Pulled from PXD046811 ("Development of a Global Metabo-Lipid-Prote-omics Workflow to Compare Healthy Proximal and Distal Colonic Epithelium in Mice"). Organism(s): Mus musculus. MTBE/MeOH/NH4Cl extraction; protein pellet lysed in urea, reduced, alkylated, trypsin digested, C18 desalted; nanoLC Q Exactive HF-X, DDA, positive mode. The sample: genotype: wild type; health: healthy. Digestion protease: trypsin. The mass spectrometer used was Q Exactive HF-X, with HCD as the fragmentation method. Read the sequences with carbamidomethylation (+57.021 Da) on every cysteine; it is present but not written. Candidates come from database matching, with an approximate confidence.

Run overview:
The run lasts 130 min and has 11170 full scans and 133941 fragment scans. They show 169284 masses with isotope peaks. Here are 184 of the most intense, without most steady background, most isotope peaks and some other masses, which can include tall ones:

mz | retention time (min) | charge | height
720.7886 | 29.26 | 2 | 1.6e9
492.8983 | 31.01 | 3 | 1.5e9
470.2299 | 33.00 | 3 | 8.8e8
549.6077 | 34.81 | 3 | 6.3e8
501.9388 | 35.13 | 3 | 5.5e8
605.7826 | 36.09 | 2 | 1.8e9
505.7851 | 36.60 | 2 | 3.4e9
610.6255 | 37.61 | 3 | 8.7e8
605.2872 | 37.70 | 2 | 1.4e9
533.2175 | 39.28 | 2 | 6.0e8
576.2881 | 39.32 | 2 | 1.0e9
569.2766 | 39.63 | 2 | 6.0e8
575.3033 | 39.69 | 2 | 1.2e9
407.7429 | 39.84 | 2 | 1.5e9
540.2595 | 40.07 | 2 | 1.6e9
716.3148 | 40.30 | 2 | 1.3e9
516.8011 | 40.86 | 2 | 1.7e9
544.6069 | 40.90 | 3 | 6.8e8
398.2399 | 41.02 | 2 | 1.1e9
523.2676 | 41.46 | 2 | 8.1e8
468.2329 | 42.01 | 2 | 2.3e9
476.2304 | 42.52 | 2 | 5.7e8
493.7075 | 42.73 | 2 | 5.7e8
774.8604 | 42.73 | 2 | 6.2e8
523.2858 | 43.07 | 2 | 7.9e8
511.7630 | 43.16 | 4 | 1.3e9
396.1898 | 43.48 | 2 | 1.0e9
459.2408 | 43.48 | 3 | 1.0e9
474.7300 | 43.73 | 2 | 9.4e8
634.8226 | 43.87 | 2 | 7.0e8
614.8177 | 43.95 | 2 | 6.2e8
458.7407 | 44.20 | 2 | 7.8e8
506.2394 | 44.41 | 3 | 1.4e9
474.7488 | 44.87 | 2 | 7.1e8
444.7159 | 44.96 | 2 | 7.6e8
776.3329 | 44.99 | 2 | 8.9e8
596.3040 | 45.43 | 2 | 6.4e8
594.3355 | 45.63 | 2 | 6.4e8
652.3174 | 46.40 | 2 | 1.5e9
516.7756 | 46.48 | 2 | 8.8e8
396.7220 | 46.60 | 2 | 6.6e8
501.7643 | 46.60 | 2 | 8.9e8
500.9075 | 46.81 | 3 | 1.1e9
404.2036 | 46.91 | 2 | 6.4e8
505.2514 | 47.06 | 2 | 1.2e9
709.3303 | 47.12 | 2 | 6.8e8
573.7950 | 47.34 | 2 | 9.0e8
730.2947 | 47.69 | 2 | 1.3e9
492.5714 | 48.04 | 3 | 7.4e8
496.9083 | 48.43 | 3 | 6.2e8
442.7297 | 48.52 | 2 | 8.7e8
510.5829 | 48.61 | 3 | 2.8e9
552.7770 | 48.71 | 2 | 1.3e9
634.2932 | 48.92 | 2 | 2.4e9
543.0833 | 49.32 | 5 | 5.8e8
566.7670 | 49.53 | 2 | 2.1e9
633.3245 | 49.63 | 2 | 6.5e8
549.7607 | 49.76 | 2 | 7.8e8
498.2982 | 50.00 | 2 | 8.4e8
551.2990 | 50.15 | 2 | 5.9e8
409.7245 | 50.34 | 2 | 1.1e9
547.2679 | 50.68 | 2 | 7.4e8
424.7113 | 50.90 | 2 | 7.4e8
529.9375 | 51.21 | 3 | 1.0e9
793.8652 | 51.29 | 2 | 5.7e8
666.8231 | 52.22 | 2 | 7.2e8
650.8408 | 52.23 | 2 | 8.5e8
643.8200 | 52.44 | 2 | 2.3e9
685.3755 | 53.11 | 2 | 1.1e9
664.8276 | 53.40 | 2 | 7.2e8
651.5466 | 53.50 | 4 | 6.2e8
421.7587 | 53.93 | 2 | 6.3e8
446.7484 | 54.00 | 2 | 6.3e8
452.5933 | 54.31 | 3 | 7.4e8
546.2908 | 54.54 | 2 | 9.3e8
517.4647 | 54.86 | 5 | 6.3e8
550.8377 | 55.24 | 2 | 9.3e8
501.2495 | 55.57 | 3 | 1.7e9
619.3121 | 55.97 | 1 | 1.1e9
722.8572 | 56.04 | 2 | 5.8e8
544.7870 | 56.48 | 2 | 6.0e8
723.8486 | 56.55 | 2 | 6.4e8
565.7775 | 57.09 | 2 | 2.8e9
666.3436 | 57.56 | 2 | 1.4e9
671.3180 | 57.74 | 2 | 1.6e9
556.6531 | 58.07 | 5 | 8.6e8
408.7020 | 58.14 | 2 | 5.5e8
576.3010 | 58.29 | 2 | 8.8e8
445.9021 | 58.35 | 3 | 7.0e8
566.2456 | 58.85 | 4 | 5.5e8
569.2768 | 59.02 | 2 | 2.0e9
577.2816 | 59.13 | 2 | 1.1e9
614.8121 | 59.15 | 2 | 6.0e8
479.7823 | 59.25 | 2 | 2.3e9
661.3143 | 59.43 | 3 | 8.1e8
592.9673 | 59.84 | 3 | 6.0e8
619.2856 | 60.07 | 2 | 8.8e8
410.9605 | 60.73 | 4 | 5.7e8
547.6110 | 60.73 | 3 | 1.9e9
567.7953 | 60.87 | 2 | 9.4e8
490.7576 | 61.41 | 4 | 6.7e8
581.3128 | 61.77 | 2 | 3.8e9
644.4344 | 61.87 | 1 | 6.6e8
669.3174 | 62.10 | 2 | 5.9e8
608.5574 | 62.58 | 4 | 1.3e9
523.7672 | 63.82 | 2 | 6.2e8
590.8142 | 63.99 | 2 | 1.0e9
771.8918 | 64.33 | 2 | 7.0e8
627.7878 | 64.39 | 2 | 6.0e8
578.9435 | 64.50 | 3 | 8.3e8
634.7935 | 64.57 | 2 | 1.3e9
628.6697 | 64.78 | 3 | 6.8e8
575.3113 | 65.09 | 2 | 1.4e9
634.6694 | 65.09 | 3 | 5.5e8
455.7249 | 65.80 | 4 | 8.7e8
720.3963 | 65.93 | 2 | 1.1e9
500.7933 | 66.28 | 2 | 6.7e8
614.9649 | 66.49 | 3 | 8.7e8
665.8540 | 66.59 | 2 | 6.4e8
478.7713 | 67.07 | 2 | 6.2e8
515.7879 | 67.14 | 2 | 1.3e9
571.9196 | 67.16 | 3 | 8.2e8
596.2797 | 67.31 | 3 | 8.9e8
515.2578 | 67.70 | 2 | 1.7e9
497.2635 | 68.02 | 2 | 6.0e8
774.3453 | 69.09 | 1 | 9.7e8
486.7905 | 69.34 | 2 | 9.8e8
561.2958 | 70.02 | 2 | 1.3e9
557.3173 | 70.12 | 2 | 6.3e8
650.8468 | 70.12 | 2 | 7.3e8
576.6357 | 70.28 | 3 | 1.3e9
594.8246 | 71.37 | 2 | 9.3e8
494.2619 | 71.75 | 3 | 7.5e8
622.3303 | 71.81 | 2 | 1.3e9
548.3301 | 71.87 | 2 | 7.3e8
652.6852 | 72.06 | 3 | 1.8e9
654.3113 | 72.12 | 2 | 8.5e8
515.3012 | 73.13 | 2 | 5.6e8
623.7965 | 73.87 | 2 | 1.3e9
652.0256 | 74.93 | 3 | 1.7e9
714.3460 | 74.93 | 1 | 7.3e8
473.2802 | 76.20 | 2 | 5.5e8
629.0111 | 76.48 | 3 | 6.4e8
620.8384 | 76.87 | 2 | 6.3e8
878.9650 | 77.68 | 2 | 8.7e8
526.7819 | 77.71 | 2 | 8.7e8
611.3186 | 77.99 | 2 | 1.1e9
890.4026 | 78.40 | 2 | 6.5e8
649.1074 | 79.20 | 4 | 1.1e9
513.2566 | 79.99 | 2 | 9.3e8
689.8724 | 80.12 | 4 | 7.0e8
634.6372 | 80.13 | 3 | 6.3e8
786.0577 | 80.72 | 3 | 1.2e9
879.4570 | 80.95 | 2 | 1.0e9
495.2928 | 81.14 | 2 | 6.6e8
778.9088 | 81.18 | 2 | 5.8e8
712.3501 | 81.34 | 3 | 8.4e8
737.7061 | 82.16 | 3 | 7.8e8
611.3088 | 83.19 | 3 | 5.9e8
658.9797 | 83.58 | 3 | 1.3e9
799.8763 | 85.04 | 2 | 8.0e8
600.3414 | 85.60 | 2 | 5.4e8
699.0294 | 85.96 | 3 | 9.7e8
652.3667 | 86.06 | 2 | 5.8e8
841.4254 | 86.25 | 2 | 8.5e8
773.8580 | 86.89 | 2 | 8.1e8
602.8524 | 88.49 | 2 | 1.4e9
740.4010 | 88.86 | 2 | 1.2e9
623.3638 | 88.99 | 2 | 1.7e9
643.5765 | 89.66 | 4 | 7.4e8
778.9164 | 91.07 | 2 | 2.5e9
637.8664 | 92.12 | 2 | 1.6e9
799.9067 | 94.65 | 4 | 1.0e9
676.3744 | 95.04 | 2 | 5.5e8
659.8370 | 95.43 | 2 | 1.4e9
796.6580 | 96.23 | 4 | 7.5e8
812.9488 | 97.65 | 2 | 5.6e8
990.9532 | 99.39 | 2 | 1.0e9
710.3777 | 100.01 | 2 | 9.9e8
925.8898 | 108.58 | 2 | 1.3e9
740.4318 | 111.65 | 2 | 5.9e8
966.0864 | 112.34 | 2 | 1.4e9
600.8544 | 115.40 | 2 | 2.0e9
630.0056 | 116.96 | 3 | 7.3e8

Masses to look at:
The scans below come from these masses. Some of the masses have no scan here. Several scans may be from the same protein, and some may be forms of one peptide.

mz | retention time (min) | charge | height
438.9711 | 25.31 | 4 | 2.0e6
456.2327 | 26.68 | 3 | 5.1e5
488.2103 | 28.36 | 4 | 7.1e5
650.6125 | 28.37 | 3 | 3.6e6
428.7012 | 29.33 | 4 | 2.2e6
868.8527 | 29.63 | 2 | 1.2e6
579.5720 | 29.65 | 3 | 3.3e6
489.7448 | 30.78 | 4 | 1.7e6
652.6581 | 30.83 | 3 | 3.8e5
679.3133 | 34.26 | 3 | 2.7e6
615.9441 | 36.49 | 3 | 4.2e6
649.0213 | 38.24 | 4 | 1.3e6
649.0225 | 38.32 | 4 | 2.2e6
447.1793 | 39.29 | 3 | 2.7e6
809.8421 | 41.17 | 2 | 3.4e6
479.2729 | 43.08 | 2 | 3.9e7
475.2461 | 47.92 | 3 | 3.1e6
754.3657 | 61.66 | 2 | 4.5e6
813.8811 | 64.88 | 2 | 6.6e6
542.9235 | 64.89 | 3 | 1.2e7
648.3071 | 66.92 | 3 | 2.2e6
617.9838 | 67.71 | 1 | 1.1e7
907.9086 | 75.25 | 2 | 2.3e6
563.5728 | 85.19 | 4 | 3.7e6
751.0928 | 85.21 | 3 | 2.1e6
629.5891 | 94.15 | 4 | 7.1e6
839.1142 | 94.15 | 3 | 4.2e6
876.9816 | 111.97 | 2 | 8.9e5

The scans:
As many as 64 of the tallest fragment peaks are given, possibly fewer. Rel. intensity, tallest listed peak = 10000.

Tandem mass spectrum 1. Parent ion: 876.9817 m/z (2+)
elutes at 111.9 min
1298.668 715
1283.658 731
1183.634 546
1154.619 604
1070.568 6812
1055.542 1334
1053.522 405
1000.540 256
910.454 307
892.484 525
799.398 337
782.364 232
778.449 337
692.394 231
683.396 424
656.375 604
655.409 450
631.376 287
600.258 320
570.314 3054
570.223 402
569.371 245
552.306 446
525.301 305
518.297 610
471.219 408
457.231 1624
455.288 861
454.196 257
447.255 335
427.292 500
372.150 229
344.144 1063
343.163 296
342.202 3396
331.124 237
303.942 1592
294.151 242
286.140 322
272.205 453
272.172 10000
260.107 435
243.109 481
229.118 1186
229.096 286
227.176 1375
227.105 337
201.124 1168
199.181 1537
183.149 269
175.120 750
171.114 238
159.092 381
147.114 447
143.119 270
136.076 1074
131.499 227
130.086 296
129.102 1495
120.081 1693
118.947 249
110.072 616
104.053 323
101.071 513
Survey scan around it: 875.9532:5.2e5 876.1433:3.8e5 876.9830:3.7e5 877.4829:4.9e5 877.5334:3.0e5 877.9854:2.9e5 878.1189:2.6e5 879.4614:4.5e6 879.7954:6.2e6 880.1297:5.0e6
Best match: ILDIDIPMSVGVIDPR
P(correct): 0.99
Lower-ranked matches: none
Protein: Alpha-globin transcription factor CP2 (Tfcp2, Q9ERA0)
Ion assignments: M immonium = 104.053, y1 = 175.120, a2 = 199.181, b2 = 227.176, y2 = 272.172, b3 = 342.202, internal-DID = 344.144, a4 = 427.292, b4 = 455.288, internal-LDID = 457.231, b5-H2O = 552.306, b5 = 570.314, y6 = 656.375, b6 = 683.396, y10 = 1070.568, b11 = 1154.619, y12 = 1298.668
Probable second peptide in the scan: DINQEVYNFLATAGAK, 2+, precursor 877.44. Ions: y1 = 147.114, b2 = 229.118, b3 = 343.163, y5 = 447.255, b4 = 471.219, y6 = 518.297, y7 = 631.376, y8 = 778.449, y9 = 892.484, y12 = 1283.658

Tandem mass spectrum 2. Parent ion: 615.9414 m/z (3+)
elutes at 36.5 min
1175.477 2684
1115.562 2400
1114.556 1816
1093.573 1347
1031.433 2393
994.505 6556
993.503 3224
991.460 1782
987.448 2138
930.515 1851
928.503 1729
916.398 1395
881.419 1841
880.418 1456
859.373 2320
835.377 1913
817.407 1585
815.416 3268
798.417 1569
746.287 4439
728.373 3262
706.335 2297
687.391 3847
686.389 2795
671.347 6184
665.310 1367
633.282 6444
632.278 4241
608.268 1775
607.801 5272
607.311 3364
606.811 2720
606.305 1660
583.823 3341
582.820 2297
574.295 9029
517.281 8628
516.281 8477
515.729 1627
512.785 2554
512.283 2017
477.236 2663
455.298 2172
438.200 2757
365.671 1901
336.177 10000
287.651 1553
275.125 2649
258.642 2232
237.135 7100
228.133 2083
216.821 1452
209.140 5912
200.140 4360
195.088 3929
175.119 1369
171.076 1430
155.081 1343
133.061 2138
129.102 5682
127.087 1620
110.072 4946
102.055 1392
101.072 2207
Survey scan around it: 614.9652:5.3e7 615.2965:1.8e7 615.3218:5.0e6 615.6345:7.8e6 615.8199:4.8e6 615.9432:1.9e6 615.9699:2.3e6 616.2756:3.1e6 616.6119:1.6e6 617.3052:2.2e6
Best match: AREGDCGLGDSGPPGTSGR
P(correct): 0.99
Lower-ranked matches: none
Protein: Carboxypeptidase D (Cpd, O89001)
Ion assignments: E immonium = 102.055, y1 = 175.119, internal-GLG = 228.133, y6²⁺ = 287.651, y7²⁺ = 336.177, y6 = 574.295, y7 = 671.347, y8 = 728.373, b7 = 746.287, b8 = 859.373, b9 = 916.398, y11 = 987.448, b10 = 1031.433, b12 = 1175.477

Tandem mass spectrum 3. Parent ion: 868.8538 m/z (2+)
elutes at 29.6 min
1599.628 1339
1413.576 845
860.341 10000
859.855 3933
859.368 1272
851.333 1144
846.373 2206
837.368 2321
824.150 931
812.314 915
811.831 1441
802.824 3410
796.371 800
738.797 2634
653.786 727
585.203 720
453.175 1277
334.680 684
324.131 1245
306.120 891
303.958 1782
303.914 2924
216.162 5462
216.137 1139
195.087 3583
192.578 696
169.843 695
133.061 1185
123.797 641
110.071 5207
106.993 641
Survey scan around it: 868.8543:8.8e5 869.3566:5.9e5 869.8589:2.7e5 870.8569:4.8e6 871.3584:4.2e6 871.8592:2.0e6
Best match: HGEETEEERSYEGAN
P(correct): 0.99
Lower-ranked matches: none
Protein: Secretogranin-1 (Chgb, P16014)
Ion assignments: H immonium = 110.071, y1 = 133.061, b2 = 195.087, b3-H2O = 306.120, b3 = 324.131, b4 = 453.175, b12²⁺ = 738.797, y7 = 796.371, b14²⁺ = 802.824, b7 = 812.314, p-H2O²⁺ = 859.855, p-NH3²⁺ = 860.341, y12 = 1413.576, y14 = 1599.628

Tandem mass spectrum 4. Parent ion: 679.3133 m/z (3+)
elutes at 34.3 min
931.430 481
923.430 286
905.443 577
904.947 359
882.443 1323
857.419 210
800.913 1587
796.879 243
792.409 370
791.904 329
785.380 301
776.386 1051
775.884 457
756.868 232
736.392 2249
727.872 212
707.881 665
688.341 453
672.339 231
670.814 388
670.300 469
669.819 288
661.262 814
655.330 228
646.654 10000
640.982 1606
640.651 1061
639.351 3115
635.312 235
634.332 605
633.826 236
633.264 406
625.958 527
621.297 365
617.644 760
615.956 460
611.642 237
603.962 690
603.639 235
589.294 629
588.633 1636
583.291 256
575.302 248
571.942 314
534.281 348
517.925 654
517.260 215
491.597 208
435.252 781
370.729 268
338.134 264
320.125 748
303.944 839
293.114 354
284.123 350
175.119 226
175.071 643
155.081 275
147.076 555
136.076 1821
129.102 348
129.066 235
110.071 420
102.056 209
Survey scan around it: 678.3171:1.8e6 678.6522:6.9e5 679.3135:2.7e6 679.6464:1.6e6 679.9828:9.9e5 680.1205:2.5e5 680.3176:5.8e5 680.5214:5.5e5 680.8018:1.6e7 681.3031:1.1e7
Best match: SSYEGHPLS(ph)EERRPSPK
P(correct): 0.75
Lower-ranked matches: SSYEGHPLSEERRPS(ph)PK (0.20)
Positional isomers that this scan does not fully resolve.
Protein: Secretogranin-1 (Chgb, P16014)
Ion assignments for the first candidate: E immonium = 102.056, H immonium = 110.071, y1-H2O = 129.102, Y immonium = 136.076, a2 = 147.076, b2 = 175.071, internal-YE = 293.114, b3-H2O = 320.125, b3 = 338.134, y6²⁺ = 370.729, y7²⁺ = 435.252, y9-H3PO4²⁺ = 534.281, a6 = 633.264, y11-H3PO4²⁺ = 639.351, p-H3PO4³⁺ = 646.654, b6 = 661.262, y11²⁺ = 688.341, y12-H3PO4²⁺ = 707.881, y13-H3PO4²⁺ = 736.392, y12²⁺ = 756.868, y13-H2O²⁺ = 776.386, y13²⁺ = 785.380, y14-H3PO4²⁺ = 800.913, y15-H3PO4²⁺ = 882.443, y15²⁺ = 931.430

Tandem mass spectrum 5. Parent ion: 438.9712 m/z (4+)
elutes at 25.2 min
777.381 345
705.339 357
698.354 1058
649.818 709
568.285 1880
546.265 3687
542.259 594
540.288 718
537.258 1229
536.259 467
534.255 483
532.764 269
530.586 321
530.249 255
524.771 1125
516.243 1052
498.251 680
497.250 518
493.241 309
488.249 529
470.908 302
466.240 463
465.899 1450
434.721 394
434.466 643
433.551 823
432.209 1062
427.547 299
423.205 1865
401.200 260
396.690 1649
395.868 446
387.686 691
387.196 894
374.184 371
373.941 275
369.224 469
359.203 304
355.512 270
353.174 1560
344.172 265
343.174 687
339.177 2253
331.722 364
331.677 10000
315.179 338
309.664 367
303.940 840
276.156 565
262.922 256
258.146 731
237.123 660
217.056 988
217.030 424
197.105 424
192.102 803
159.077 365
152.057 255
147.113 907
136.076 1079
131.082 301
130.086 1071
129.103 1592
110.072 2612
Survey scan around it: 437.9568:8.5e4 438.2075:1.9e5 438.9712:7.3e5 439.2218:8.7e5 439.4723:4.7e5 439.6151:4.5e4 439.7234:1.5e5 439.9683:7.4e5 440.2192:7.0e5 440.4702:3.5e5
Best match: GREPGAHSALDTREEK
P(correct): 0.99
Lower-ranked matches: none
Protein: Secretogranin-1 (Chgb, P16014)
Ion assignments: H immonium = 110.072, y1-H2O = 129.103, y1-NH3 = 130.086, internal-SA-CO = 131.082, y1 = 147.113, internal-SA = 159.077, b2-NH3 = 197.105, y2-H2O = 258.146, y2 = 276.156, a3 = 315.179, y5²⁺ = 331.677, b3 = 343.174, b7-H2O²⁺ = 344.172, b7²⁺ = 353.174, b8-H2O²⁺ = 387.686, y10³⁺ = 395.868, b8²⁺ = 396.690, b4-NH3 = 423.205, b9²⁺ = 432.209, p-H2O⁴⁺ = 434.466, p-NH3⁴⁺ = 434.721, y13³⁺ = 470.908, b14³⁺ = 493.241, b5 = 497.250, internal-TREE = 516.243, y9²⁺ = 524.771, b15³⁺ = 536.259, b11-H2O²⁺ = 537.258, a6 = 540.288, b11²⁺ = 546.265, b6 = 568.285, b7 = 705.339, y6 = 777.381

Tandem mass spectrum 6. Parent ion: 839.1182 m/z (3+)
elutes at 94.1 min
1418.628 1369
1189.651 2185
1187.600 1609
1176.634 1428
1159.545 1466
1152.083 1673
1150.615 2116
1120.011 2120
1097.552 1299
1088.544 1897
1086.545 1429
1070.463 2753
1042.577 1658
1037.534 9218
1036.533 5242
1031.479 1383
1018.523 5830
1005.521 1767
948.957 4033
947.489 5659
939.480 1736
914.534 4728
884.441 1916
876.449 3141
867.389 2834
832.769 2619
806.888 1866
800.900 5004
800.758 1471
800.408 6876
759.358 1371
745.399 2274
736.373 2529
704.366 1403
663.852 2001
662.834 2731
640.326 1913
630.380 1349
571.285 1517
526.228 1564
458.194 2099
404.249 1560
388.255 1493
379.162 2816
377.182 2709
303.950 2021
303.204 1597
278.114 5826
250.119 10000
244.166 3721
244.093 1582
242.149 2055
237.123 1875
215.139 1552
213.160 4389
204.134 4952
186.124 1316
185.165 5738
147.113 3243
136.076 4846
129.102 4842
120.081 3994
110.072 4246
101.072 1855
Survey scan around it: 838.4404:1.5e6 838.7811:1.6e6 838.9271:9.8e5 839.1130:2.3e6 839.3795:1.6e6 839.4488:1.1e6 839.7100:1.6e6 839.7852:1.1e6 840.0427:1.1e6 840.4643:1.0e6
Best match: VLTAEEKKELENLAAMDLELQK
P(correct): 0.90
Lower-ranked matches: none
Protein: Secretogranin-1 (Chgb, P16014)
Ion assignments: Q immonium = 101.072, y1-H2O = 129.102, y1 = 147.113, a2 = 185.165, b2 = 213.160, y3 = 388.255, y5 = 630.380, y6 = 745.399, y14-NH3²⁺ = 800.408, y7 = 876.449, y8 = 947.489, y9 = 1018.523, y20²⁺ = 1152.083

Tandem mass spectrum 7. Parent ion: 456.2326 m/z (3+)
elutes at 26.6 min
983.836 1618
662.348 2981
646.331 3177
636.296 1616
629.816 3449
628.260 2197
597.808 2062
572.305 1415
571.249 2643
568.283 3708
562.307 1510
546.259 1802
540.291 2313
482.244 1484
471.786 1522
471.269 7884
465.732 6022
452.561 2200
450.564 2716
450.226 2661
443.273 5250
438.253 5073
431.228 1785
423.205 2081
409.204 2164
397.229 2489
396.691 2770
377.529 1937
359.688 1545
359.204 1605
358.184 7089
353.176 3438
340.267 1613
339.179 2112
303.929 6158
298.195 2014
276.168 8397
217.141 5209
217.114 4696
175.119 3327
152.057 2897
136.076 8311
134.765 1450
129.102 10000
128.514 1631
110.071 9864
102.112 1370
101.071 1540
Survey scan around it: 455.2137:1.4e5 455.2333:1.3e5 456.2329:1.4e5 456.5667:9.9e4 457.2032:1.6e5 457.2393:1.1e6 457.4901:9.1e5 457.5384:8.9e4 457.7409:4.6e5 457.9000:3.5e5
Relative to scan 5, the neutral mass is about 386.18 Da lighter. Recurring here: that scan's b6, b7²⁺, b8²⁺ and b11²⁺.
Best match: GREPGAHSALDTR
P(correct): 0.90
Lower-ranked matches: none
Protein: Secretogranin-1 (Chgb, P16014)
Ion assignments: H immonium = 110.071, y1 = 175.119, y2 = 276.168, b7²⁺ = 353.176, b8²⁺ = 396.691, b4-NH3 = 423.205, p-H2O³⁺ = 450.226, p-NH3³⁺ = 450.564, a6 = 540.291, b11²⁺ = 546.259, b6 = 568.283, y12-H2O²⁺ = 646.331, y6 = 662.348

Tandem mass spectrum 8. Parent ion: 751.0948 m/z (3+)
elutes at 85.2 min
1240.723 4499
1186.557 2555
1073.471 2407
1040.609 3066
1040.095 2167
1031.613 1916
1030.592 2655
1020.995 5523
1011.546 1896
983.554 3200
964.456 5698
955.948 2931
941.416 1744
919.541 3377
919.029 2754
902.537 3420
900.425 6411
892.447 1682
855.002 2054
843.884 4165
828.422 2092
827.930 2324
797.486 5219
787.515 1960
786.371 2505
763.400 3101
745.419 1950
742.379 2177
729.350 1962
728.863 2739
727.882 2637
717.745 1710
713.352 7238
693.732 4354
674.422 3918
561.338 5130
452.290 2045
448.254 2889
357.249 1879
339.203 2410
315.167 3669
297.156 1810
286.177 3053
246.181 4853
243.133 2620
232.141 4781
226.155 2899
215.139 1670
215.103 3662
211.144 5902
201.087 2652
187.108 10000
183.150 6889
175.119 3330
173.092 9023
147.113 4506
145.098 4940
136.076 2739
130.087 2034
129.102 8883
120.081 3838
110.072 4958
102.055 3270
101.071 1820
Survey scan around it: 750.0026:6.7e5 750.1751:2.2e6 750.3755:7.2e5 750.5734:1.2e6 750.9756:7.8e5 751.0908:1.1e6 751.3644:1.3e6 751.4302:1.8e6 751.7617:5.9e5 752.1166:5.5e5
Best match: TALEENPKKPIQDLLLSSVR
P(correct): 0.99
Lower-ranked matches: none
Protein: Phosducin-like protein 3 (Pdcl3, Q8BVF2)
Ion assignments: Q immonium = 101.071, E immonium = 102.055, a2 = 145.098, b2 = 173.092, y1 = 175.119, b3 = 286.177, internal-PIQ = 339.203, y4 = 448.254, y5 = 561.338, y6 = 674.422, y18³⁺ = 693.732, p-NH3³⁺ = 745.419, y7 = 787.515, y14²⁺ = 797.486, y8 = 902.537, y16²⁺ = 919.029, y17²⁺ = 983.554, b9 = 1011.546, y9 = 1030.592, y18²⁺ = 1040.095, y11 = 1240.723

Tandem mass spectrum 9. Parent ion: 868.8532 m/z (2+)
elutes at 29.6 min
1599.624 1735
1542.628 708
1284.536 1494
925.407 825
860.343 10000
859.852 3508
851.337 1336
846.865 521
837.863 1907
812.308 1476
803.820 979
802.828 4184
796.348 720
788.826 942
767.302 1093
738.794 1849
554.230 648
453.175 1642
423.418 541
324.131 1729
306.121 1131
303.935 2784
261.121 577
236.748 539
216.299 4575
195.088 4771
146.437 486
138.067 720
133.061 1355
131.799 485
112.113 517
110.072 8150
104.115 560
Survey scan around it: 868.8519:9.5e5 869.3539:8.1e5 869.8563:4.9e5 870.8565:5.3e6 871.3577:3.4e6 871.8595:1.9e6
The same precursor as scan 3 and at about the same time. Shared peaks include scan 3's b2, b3, b4, b7, b12²⁺, b14²⁺, y1 and y14.
Best match: HGEETEEERSYEGAN
P(correct): 0.99
Lower-ranked matches: none
Protein: Secretogranin-1 (Chgb, P16014)
Ion assignments: H immonium = 110.072, y1 = 133.061, b2 = 195.088, y3 = 261.121, b3-H2O = 306.121, b3 = 324.131, b4 = 453.175, b5 = 554.230, b12²⁺ = 738.794, b13²⁺ = 767.302, y7 = 796.348, b14²⁺ = 802.828, b7 = 812.308, p-H2O²⁺ = 859.852, p-NH3²⁺ = 860.343, y8 = 925.407, y11 = 1284.536, y13 = 1542.628, y14 = 1599.624

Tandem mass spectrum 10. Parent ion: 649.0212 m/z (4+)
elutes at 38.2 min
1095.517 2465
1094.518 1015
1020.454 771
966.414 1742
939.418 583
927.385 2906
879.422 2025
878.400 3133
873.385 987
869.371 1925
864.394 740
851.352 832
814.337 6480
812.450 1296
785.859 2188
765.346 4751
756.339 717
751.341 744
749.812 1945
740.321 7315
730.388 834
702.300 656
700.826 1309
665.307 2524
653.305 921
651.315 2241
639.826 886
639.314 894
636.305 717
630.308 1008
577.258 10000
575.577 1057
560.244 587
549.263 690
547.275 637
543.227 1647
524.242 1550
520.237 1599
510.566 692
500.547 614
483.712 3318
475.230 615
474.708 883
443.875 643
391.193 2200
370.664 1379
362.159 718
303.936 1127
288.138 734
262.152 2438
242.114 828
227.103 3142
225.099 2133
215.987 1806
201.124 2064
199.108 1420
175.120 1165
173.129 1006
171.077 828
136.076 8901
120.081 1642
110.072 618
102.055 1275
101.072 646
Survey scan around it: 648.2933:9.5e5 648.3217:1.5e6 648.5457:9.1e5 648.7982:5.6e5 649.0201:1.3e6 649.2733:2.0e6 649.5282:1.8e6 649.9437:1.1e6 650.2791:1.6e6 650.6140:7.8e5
Best match: SHHLAHYRAS(ph)EEEPEYGEESR
P(correct): 0.95
Lower-ranked matches: none
Protein: Secretogranin-1 (Chgb, P16014)
Ion assignments: E immonium = 102.055, H immonium = 110.072, Y immonium = 136.076, y1 = 175.120, internal-EP-CO = 199.108, b2 = 225.099, internal-EP = 227.103, y2 = 262.152, b3 = 362.159, y6²⁺ = 370.664, y3 = 391.193, y8-H2O²⁺ = 474.708, y8²⁺ = 483.712, y4 = 520.237, b13³⁺ = 543.227, b14³⁺ = 575.577, y5 = 577.258, b11-H3PO4²⁺ = 636.305, b12-H3PO4²⁺ = 700.826, y6 = 740.321, b12²⁺ = 749.812, b13-H3PO4²⁺ = 765.346, b13²⁺ = 814.337, y7-H2O = 851.352, y7 = 869.371, b15-H3PO4²⁺ = 878.400, b15²⁺ = 927.385, y8 = 966.414

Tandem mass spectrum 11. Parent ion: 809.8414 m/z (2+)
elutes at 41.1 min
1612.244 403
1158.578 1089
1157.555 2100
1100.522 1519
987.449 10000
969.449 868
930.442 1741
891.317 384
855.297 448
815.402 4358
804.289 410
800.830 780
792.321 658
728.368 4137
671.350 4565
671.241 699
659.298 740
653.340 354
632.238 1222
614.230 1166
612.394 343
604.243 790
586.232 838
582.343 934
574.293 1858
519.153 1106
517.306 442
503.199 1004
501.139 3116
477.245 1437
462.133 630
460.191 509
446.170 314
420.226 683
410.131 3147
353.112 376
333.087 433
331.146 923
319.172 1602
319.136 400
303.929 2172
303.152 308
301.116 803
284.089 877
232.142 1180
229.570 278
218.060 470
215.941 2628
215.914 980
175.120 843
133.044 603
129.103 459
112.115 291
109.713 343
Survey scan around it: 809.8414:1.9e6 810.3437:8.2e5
Relative to scan 2, the neutral mass is about 227.13 Da lighter. Shared peaks include that scan's y1, y6, y7, y8 and y11. Shifted by that mass: that scan's b7 to 519.153 (b5 here), b8 to 632.238 (b6 here), b10 to 804.289 (b8 here).
Best match: EGDCGLGDSGPPGTSGR
P(correct): 0.99
Lower-ranked matches: none
Protein: Carboxypeptidase D (Cpd, O89001)
Ion assignments: C(cam) immonium = 133.044, y1 = 175.120, internal-CG = 218.060, y2 = 232.142, b3-H2O = 284.089, y3 = 319.172, internal-CGL = 331.146, internal-GDC = 333.087, y4 = 420.226, internal-DCGL = 446.170, b4 = 462.133, y5 = 477.245, b5-H2O = 501.139, b5 = 519.153, y6 = 574.293, a6 = 604.243, b6-H2O = 614.230, b6 = 632.238, y7-H2O = 653.340, y14²⁺ = 659.298, b7-H2O = 671.241, y7 = 671.350, y8 = 728.368, p-H2O²⁺ = 800.830, b8 = 804.289, y9 = 815.402, b9 = 891.317, y10 = 930.442, y11-H2O = 969.449, y11 = 987.449, y12 = 1100.522, y13 = 1157.555

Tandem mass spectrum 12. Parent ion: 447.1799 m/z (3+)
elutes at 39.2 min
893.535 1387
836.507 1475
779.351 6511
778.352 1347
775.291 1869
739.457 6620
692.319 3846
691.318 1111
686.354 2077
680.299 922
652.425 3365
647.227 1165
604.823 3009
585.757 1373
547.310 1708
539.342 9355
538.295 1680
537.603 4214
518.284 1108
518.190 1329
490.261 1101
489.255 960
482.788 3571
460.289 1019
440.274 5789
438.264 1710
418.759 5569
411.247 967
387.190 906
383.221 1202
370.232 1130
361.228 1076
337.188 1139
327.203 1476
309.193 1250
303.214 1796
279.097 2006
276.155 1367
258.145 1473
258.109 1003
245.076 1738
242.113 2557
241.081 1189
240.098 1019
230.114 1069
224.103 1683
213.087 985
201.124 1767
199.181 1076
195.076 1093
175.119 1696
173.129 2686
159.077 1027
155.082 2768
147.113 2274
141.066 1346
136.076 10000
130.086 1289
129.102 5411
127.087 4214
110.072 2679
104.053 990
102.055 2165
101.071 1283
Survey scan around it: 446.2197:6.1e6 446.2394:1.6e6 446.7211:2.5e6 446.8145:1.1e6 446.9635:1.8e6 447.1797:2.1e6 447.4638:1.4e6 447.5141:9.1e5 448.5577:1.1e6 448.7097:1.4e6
Best match: ADAHS(ph)MELEEK
P(correct): 0.80
Lower-ranked matches: none
Protein: Secretogranin-1 (Chgb, P16014), if the peptide is right
Ion assignments: E immonium = 102.055, M immonium = 104.053, H immonium = 110.072, y1-H2O = 129.102, y1-NH3 = 130.086, y1 = 147.113, a2 = 159.077, a3 = 230.114, b3-H2O = 240.098, b3 = 258.109, y2-H2O = 258.145, y2 = 276.155, y3-H2O = 387.190, y4 = 518.284, y10-H3PO4²⁺ = 585.757, y6 = 778.352

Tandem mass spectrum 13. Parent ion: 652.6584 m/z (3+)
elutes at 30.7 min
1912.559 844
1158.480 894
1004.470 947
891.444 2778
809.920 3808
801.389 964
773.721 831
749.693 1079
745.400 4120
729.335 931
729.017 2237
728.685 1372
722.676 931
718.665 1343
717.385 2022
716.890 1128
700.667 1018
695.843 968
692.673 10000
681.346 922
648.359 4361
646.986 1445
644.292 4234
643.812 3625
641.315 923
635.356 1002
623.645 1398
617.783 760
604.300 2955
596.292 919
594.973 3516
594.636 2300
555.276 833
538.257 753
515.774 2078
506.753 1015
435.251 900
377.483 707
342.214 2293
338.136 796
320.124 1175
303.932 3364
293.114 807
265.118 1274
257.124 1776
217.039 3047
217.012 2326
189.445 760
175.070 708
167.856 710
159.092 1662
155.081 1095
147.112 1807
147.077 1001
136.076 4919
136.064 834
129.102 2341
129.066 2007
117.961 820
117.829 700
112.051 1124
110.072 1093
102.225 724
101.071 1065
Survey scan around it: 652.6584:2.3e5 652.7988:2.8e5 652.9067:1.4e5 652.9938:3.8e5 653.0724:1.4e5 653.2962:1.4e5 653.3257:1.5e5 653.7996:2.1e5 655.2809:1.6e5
Best match: SSYEGHPLSEERRPSPK
P(correct): 0.90
Lower-ranked matches: none
Protein: Secretogranin-1 (Chgb, P16014)
Ion assignments: H immonium = 110.072, y1-H2O = 129.102, Y immonium = 136.076, a2 = 147.077, y1 = 147.112, b2 = 175.070, b3-H2O = 320.124, b3 = 338.136, y7²⁺ = 435.251, y15³⁺ = 594.636, y15³⁺+i = 594.973, y16³⁺ = 623.645, p-NH3³⁺ = 646.986, y11²⁺ = 648.359, y12²⁺ = 716.890, y13²⁺ = 745.400, y14²⁺ = 809.920, y15²⁺ = 891.444

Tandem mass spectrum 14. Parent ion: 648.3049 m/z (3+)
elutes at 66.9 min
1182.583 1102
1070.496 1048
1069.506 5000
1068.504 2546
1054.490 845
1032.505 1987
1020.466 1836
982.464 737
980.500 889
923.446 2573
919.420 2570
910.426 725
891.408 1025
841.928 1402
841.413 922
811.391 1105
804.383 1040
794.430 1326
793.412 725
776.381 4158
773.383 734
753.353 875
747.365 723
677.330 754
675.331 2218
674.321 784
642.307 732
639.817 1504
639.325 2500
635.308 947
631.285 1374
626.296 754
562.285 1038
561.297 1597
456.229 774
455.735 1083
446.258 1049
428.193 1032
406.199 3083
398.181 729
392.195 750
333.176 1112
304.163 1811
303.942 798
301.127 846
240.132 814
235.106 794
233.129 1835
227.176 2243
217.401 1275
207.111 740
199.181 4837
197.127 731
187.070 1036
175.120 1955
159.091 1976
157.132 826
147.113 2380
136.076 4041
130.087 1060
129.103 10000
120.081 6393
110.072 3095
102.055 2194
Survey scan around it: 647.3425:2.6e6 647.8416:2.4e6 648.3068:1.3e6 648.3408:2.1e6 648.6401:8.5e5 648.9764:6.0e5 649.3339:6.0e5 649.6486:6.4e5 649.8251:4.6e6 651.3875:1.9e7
Best match: KVFGEESNEFTNDLGEK
P(correct): 0.99
Lower-ranked matches: none
Protein: Inositol polyphosphate 1-phosphatase (Inpp1, P49442)
Ion assignments: E immonium = 102.055, F immonium = 120.081, y1-H2O = 129.103, y1-NH3 = 130.087, y1 = 147.113, internal-VFG = 304.163, y3 = 333.176, y4 = 446.258, b5 = 561.297, p-H2O³⁺ = 642.307, y6 = 675.331, y7 = 776.381, b8 = 891.408, y8 = 923.446, b9 = 1020.466

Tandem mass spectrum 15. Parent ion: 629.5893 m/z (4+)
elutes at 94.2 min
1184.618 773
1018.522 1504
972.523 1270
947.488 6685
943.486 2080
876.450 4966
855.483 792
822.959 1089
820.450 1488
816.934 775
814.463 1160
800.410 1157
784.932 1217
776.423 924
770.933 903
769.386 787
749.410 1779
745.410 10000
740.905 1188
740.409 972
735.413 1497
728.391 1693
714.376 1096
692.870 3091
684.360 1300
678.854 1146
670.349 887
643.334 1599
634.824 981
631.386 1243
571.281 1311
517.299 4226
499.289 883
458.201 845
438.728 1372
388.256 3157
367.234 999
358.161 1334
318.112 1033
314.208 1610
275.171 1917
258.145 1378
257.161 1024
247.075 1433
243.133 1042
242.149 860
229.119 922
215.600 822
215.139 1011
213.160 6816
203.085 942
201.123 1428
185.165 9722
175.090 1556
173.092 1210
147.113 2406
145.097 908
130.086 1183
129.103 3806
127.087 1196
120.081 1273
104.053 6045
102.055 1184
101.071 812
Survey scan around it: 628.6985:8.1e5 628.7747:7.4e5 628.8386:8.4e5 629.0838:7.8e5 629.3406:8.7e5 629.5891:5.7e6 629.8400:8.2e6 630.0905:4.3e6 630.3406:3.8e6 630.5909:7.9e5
Same neutral mass as scan 6, in a different charge state and at about the same time. The peaks in common include scan 6's b2, y1, y3, y6, y7, y8 and y9.
Best match: VLTAEEKKELENLAAMDLELQK
P(correct): 0.99
Lower-ranked matches: none
Protein: Secretogranin-1 (Chgb, P16014)
Ion assignments: Q immonium = 101.071, E immonium = 102.055, M immonium = 104.053, y1-H2O = 129.103, y1-NH3 = 130.086, internal-TA-CO = 145.097, y1 = 147.113, internal-TA = 173.092, internal-AM-CO = 175.090, a2 = 185.165, internal-DL-CO = 201.123, internal-AM = 203.085, b2 = 213.160, internal-LT = 215.139, internal-DL = 229.119, internal-LQ = 242.149, internal-EL = 243.133, internal-MD = 247.075, y2-H2O = 257.161, y2-NH3 = 258.145, y2 = 275.171, b3 = 314.208, internal-AMD = 318.112, internal-DLE = 358.161, b4-H2O = 367.234, y3 = 388.256, y7²⁺ = 438.728, y4-H2O = 499.289, y4 = 517.299, b6 = 643.334, b12-NH3²⁺ = 684.360, b12²⁺ = 692.870, b13-H2O²⁺ = 740.409, b13-NH3²⁺ = 740.905, y6 = 745.410, b13²⁺ = 749.410, b14-NH3²⁺ = 776.423, b14²⁺ = 784.932, b15²⁺ = 820.450, y7 = 876.450, b17²⁺ = 943.486, y8 = 947.488, y9 = 1018.522

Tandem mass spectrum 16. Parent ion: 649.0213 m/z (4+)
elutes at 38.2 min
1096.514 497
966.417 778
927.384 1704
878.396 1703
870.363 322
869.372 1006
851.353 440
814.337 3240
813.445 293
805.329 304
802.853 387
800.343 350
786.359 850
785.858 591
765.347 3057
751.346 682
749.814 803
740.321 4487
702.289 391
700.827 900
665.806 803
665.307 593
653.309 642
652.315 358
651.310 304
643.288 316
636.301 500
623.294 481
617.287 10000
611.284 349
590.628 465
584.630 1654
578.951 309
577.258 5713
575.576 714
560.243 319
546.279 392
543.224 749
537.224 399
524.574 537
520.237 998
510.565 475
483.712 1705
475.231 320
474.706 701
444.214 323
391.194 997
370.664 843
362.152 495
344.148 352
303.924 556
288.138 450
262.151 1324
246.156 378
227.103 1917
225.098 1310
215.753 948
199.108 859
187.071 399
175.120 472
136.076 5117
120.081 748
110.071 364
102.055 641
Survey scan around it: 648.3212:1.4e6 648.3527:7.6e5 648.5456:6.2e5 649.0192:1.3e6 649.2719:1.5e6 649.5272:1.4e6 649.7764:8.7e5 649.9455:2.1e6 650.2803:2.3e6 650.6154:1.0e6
The same precursor as scan 10 and at about the same time. Shared peaks include scan 10's y3, y4, y5, y6, y6²⁺, y7, y8 and y8²⁺.
Best match: SHHLAHYRAS(ph)EEEPEYGEESR
P(correct): 0.95
Lower-ranked matches: none
Protein: Secretogranin-1 (Chgb, P16014)
Ion assignments: E immonium = 102.055, H immonium = 110.071, Y immonium = 136.076, y1 = 175.120, internal-GE = 187.071, internal-EP-CO = 199.108, b2 = 225.098, internal-EP = 227.103, y2 = 262.151, b3-H2O = 344.148, y6²⁺ = 370.664, y3 = 391.194, y8-H2O²⁺ = 474.706, y8²⁺ = 483.712, y4 = 520.237, b13³⁺ = 543.224, b5 = 546.279, b14³⁺ = 575.576, y5 = 577.258, b11-H3PO4²⁺ = 636.301, b12-H3PO4²⁺ = 700.827, y6 = 740.321, b12²⁺ = 749.814, b13-H3PO4²⁺ = 765.347, b13-H2O²⁺ = 805.329, b13²⁺ = 814.337, y7-H2O = 851.353, y7 = 869.372, b15-H3PO4²⁺ = 878.396, b15²⁺ = 927.384, y8 = 966.417

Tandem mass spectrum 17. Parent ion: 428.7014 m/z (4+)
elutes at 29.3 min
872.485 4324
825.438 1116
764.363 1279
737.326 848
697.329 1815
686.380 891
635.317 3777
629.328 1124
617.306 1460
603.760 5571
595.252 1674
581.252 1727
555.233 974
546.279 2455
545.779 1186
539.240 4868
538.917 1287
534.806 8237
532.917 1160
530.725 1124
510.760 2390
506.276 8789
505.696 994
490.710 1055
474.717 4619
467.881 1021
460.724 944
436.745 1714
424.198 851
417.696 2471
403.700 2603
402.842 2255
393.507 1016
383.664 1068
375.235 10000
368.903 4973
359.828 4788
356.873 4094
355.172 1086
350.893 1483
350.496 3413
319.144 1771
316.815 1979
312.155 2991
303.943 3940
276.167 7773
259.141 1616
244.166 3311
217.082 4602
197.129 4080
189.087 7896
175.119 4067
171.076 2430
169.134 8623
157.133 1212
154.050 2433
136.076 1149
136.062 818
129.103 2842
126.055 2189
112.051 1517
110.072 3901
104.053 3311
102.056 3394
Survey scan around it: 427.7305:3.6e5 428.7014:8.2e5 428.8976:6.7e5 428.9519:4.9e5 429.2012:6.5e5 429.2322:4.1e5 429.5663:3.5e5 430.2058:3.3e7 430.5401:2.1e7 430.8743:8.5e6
Best match: PVDNRDHNEEMVTR
P(correct): 0.99
Lower-ranked matches: none
Protein: Secretogranin-1 (Chgb, P16014)
Ion assignments: E immonium = 102.056, M immonium = 104.053, H immonium = 110.072, a2 = 169.134, y1 = 175.119, b2 = 197.129, y2-NH3 = 259.141, y2 = 276.167, b3 = 312.155, b8³⁺ = 316.815, b9³⁺ = 359.828, y3 = 375.235, b10³⁺ = 402.842, b7²⁺ = 417.696, p-H2O⁴⁺ = 424.198, b8²⁺ = 474.717, y4 = 506.276, b9-NH3²⁺ = 530.725, y13³⁺ = 538.917, b9²⁺ = 539.240, b10-NH3²⁺ = 595.252, b10²⁺ = 603.760, y5-H2O = 617.306, y5 = 635.317, b6 = 697.329, y6 = 764.363

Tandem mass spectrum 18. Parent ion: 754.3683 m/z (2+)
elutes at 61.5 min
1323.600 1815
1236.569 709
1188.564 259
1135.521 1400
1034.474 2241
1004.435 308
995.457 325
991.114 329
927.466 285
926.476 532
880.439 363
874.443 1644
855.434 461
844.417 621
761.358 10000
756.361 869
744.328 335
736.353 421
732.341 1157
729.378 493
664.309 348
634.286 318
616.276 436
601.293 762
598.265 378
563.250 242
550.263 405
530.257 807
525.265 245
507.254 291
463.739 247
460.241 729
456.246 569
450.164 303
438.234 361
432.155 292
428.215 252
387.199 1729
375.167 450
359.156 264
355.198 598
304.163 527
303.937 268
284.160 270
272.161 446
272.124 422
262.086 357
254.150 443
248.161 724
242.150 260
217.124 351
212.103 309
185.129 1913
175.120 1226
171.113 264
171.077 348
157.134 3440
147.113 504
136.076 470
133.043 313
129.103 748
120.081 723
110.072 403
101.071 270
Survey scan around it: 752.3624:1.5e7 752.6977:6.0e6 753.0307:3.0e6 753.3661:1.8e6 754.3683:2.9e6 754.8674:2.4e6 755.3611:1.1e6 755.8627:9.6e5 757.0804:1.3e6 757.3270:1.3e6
Best match: AISTTCIPNYPDR
P(correct): 0.99
Lower-ranked matches: none
Protein: Phosducin-like protein 3 (Pdcl3, Q8BVF2)
Ion assignments: C(cam) immonium = 133.043, Y immonium = 136.076, a2 = 157.134, y1 = 175.120, b2 = 185.129, internal-PN = 212.103, b3-H2O = 254.150, internal-TC = 262.086, b3 = 272.161, b4-H2O = 355.198, internal-TCI = 375.167, y3 = 387.199, internal-STTC = 450.164, b5-H2O = 456.246, y4 = 550.263, b6-H2O = 616.276, b6 = 634.286, y5 = 664.309, y6-NH3 = 744.328, y6 = 761.358, b8 = 844.417, y7 = 874.443, y8 = 1034.474, y9 = 1135.521, y10 = 1236.569, y11 = 1323.600

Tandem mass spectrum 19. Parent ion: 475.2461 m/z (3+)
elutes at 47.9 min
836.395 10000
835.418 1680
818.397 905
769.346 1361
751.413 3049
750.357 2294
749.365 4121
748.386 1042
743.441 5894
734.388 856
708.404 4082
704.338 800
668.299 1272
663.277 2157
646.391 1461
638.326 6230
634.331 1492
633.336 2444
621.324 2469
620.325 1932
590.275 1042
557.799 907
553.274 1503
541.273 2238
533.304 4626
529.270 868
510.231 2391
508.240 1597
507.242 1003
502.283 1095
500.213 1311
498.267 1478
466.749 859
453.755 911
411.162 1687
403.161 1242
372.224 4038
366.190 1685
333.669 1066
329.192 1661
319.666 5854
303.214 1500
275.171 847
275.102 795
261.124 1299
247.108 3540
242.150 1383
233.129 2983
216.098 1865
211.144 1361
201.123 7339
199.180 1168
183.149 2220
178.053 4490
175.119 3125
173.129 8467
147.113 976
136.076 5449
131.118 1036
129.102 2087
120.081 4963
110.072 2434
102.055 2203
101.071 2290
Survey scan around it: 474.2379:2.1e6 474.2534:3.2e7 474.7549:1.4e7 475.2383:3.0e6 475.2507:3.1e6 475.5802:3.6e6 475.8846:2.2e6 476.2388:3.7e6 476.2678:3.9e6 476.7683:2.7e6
Best match: QYEPYPITEKR
P(correct): 0.99
Lower-ranked matches: none
Protein: Secretogranin-1 (Chgb, P16014)
Ion assignments: a1 = 101.071, E immonium = 102.055, Y immonium = 136.076, y1 = 175.119, b2-NH3 = 275.102, y2 = 303.214, y6²⁺ = 372.224, b3-H2O = 403.161, y7²⁺ = 453.755, b4-H2O = 500.213, y8²⁺ = 502.283, y4 = 533.304, y9-H2O²⁺ = 557.799, y5 = 646.391, b5-H2O = 663.277, y6 = 743.441
Probable second peptide in the scan: HSDAVFTDNYTR, 3+, precursor 475.88. Ions: b4 = 411.162, b5 = 510.231, y4 = 553.274, y5 = 668.299, y6 = 769.346

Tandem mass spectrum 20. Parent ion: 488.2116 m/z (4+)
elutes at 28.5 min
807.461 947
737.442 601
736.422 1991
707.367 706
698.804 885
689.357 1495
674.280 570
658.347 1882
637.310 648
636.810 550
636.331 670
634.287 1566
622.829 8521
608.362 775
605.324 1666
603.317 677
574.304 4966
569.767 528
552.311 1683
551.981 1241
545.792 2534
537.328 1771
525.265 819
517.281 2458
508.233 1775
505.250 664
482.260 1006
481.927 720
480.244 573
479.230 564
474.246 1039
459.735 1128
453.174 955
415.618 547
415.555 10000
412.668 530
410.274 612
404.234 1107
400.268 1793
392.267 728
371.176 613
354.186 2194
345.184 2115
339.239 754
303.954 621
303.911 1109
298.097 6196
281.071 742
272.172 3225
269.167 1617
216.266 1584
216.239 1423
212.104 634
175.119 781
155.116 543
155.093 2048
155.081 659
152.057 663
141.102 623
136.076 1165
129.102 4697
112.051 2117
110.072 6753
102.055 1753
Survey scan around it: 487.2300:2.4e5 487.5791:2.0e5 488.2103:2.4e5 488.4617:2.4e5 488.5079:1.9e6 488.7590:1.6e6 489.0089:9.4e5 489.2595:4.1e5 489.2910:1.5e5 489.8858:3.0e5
Best match: HGEETEEERSYEGANGR
P(correct): 0.90
Lower-ranked matches: none
Protein: Secretogranin-1 (Chgb, P16014)
Ion assignments: E immonium = 102.055, H immonium = 110.072, Y immonium = 136.076, y1 = 175.119, b4 = 453.174, y5 = 474.246, y9²⁺ = 505.250, y10²⁺ = 569.767, y11²⁺ = 634.287, b11²⁺ = 674.280, y12²⁺ = 698.804
Probable second peptide in the scan: HCPLKAPGGPEAGAAHKPR, 4+, precursor 488.51. Ions: y2 = 272.172, b2 = 298.097, y3 = 400.268, b4 = 508.233, y4 = 537.328, y5 = 608.362, b5 = 636.331, b6 = 707.367, y7 = 736.422, y8 = 807.461

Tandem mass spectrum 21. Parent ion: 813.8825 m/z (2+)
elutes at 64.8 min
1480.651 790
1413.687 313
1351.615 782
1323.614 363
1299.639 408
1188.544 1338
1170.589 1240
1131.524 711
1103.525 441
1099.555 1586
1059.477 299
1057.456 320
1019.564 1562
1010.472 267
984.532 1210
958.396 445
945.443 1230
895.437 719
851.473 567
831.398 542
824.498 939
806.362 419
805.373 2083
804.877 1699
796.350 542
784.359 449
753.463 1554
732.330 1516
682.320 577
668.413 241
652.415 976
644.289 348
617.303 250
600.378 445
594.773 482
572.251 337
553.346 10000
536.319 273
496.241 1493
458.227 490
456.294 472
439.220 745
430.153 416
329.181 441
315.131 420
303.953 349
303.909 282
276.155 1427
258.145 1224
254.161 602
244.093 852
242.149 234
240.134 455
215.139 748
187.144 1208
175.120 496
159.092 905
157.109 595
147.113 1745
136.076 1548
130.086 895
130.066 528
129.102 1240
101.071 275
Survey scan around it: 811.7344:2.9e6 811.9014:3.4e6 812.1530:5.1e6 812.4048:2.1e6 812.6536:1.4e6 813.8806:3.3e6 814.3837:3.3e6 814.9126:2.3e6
Best match: RPFSEDVNWGYEK
P(correct): 0.99
Lower-ranked matches: none
Protein: Secretogranin-1 (Chgb, P16014)
Ion assignments: y1-H2O = 129.102, y1-NH3 = 130.086, Y immonium = 136.076, y1 = 147.113, W immonium = 159.092, b2 = 254.161, y2-H2O = 258.145, y2 = 276.155, y3 = 439.220, y4 = 496.241, b10²⁺ = 594.773, b5 = 617.303, y5 = 682.320, b6 = 732.330, p-H2O²⁺ = 804.877, p-NH3²⁺ = 805.373, b7 = 831.398, y7 = 895.437, b8 = 945.443, a9 = 1103.525, b9 = 1131.524, b10 = 1188.544, a11 = 1323.614, b11 = 1351.615, b12 = 1480.651
Probable second peptide in the scan: TLNEADCATVPPAIR, 2+, precursor 814.41. Ions: y1 = 175.120, b2 = 215.139, b3 = 329.181, y4 = 456.294, b4 = 458.227, y5 = 553.346, b6 = 644.289, y6 = 652.415, y7 = 753.463, y8 = 824.498, y9 = 984.532, y10 = 1099.555, y11 = 1170.589, y12 = 1299.639, y13 = 1413.687

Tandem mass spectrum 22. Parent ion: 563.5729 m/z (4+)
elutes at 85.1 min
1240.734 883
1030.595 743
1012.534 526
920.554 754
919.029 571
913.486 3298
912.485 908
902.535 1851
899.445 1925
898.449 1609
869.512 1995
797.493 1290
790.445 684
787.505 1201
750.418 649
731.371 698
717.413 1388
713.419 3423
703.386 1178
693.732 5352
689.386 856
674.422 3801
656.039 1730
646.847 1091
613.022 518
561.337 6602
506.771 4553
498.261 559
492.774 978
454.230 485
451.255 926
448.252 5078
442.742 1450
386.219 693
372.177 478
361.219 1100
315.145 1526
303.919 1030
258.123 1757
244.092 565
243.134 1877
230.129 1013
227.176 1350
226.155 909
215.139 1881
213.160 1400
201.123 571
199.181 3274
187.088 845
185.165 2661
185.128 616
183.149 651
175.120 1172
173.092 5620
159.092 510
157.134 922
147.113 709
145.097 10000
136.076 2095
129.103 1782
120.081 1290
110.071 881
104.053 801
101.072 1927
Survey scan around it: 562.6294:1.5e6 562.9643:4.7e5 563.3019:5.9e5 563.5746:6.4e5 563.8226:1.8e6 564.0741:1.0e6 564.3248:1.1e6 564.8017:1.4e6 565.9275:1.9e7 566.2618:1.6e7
The same neutral mass as scan 8, in a different charge state and at about the same time. The peaks in common include scan 8's y6, y7, y8, y9, y11, y14²⁺, y16²⁺ and y18³⁺.
Best match: TALEENPKKPIQDLLLSSVR
P(correct): 0.99
Lower-ranked matches: none
Protein: Phosducin-like protein 3 (Pdcl3, Q8BVF2)
Ion assignments: Q immonium = 101.072, a2 = 145.097, internal-AL-CO = 157.134, b2 = 173.092, y1 = 175.120, internal-AL = 185.128, internal-LL-CO = 199.181, internal-LS = 201.123, internal-LE-CO = 215.139, internal-PK = 226.155, internal-LL = 227.176, internal-LE = 243.134, internal-EN = 244.092, y3 = 361.219, internal-LEE = 372.177, y4 = 448.252, internal-PIQD = 454.230, y5 = 561.337, y16³⁺ = 613.022, y17³⁺ = 656.039, y6 = 674.422, y18³⁺ = 693.732, y19³⁺ = 717.413, y7 = 787.505, y14²⁺ = 797.493, y8 = 902.535, y16²⁺ = 919.029, y9 = 1030.595, y11 = 1240.734

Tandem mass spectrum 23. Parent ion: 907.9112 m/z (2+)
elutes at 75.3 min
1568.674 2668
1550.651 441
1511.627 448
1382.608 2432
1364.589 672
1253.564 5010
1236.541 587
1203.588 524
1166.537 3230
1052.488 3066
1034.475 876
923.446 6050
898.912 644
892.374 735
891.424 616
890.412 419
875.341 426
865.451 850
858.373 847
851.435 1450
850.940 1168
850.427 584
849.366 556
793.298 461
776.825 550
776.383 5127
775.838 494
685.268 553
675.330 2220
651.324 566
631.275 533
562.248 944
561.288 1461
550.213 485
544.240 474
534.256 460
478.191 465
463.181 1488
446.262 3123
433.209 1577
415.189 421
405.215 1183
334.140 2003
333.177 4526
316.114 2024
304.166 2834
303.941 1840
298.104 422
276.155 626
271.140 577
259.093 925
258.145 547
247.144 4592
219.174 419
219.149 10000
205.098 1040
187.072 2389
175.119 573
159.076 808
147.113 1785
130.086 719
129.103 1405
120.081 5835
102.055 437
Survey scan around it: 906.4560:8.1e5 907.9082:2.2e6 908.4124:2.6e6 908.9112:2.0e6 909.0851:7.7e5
Against scan 14, this peptide measures about 128.09 Da lighter. Shared peaks include that scan's y1, y3, y4, y6, y7 and y8. Shifted by that mass: scan 14's b5 to 433.209 (b4 here), b9 to 892.374 (b8 here).
Best match: VFGEESNEFTNDLGEK
P(correct): 0.99
Lower-ranked matches: none
Protein: Inositol polyphosphate 1-phosphatase (Inpp1, P49442)
Ion assignments: E immonium = 102.055, F immonium = 120.081, y1-H2O = 129.103, y1-NH3 = 130.086, y1 = 147.113, internal-GE-CO = 159.076, internal-GE = 187.072, internal-FG = 205.098, a2 = 219.149, b2 = 247.144, y2-H2O = 258.145, internal-EE = 259.093, y2 = 276.155, internal-GEE-H2O = 298.104, b3 = 304.166, internal-GEE = 316.114, y3 = 333.177, internal-FGE = 334.140, a4 = 405.215, b4 = 433.209, y4 = 446.262, internal-FGEE = 463.181, internal-SNEF = 478.191, a5 = 534.256, b5-H2O = 544.240, y5 = 561.288, b5 = 562.248, b6-H2O = 631.275, y6 = 675.330, y14-H2O²⁺ = 775.838, y7 = 776.383, y15-H2O²⁺ = 849.366, y15²⁺ = 858.373, b8-NH3 = 875.341, b8 = 892.374, y8 = 923.446, y9-H2O = 1034.475, y9 = 1052.488, y10 = 1166.537, y11 = 1253.564, y12-H2O = 1364.589, y12 = 1382.608, y14-H2O = 1550.651, y14 = 1568.674

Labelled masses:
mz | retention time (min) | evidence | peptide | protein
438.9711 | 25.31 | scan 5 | GREPGAHSALDTREEK | Chgb
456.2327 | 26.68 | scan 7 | GREPGAHSALDTR | Chgb
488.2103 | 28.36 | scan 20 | HGEETEEERSYEGANGR | Chgb
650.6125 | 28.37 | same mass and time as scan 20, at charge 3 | HGEETEEERSYEGANGR | Chgb
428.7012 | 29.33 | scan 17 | PVDNRDHNEEMVTR | Chgb
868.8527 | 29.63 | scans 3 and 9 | HGEETEEERSYEGAN | Chgb
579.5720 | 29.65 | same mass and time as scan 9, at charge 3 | HGEETEEERSYEGAN | Chgb
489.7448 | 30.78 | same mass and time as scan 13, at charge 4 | SSYEGHPLSEERRPSPK | Chgb
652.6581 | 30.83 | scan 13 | SSYEGHPLSEERRPSPK | Chgb
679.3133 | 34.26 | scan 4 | SSYEGHPLS(ph)EERRPSPK (site uncertain) | Chgb
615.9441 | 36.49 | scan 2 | AREGDCGLGDSGPPGTSGR | Cpd
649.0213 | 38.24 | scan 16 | SHHLAHYRAS(ph)EEEPEYGEESR | Chgb
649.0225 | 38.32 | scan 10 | SHHLAHYRAS(ph)EEEPEYGEESR | Chgb
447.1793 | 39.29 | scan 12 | ADAHS(ph)MELEEK (uncertain) | Chgb, if the peptide is right
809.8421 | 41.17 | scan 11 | EGDCGLGDSGPPGTSGR | Cpd
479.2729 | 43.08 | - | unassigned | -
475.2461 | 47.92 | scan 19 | QYEPYPITEKR | Chgb
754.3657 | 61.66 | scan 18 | AISTTCIPNYPDR | Pdcl3
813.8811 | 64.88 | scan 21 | RPFSEDVNWGYEK | Chgb
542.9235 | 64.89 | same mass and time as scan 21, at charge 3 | RPFSEDVNWGYEK | Chgb
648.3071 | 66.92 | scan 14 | KVFGEESNEFTNDLGEK | Inpp1
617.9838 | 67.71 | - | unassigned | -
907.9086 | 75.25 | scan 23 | VFGEESNEFTNDLGEK | Inpp1
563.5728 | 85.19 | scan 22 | TALEENPKKPIQDLLLSSVR | Pdcl3
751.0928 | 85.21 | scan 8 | TALEENPKKPIQDLLLSSVR | Pdcl3
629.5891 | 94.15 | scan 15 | VLTAEEKKELENLAAMDLELQK | Chgb
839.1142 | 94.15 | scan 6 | VLTAEEKKELENLAAMDLELQK | Chgb
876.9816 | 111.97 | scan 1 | ILDIDIPMSVGVIDPR | Tfcp2

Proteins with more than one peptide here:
- Scans 2 and 11: 2 peptides of Carboxypeptidase D (Cpd, O89001). These scans cover residues 189-207 of its 1377 residues.
- Scans 3, 4, 5, 6, 7, 9, 10, 13, 15, 16, 17, 19, 20 and 21: 10 peptides of Secretogranin-1 (Chgb, P16014). These scans cover residues 22-35, 300-316, 333-353, 399-415, 421-436, 503-513, 574-586 and 647-668 of its 677 residues. Scan 12 may belong here too.
- Scans 8, 18 and 22: 2 peptides of Phosducin-like protein 3 (Pdcl3, Q8BVF2). These scans cover residues 150-162 and 207-226 of its 240 residues.
- Scans 14 and 23: 2 peptides of Inositol polyphosphate 1-phosphatase (Inpp1, P49442). These scans cover residues 75-91 of its 396 residues.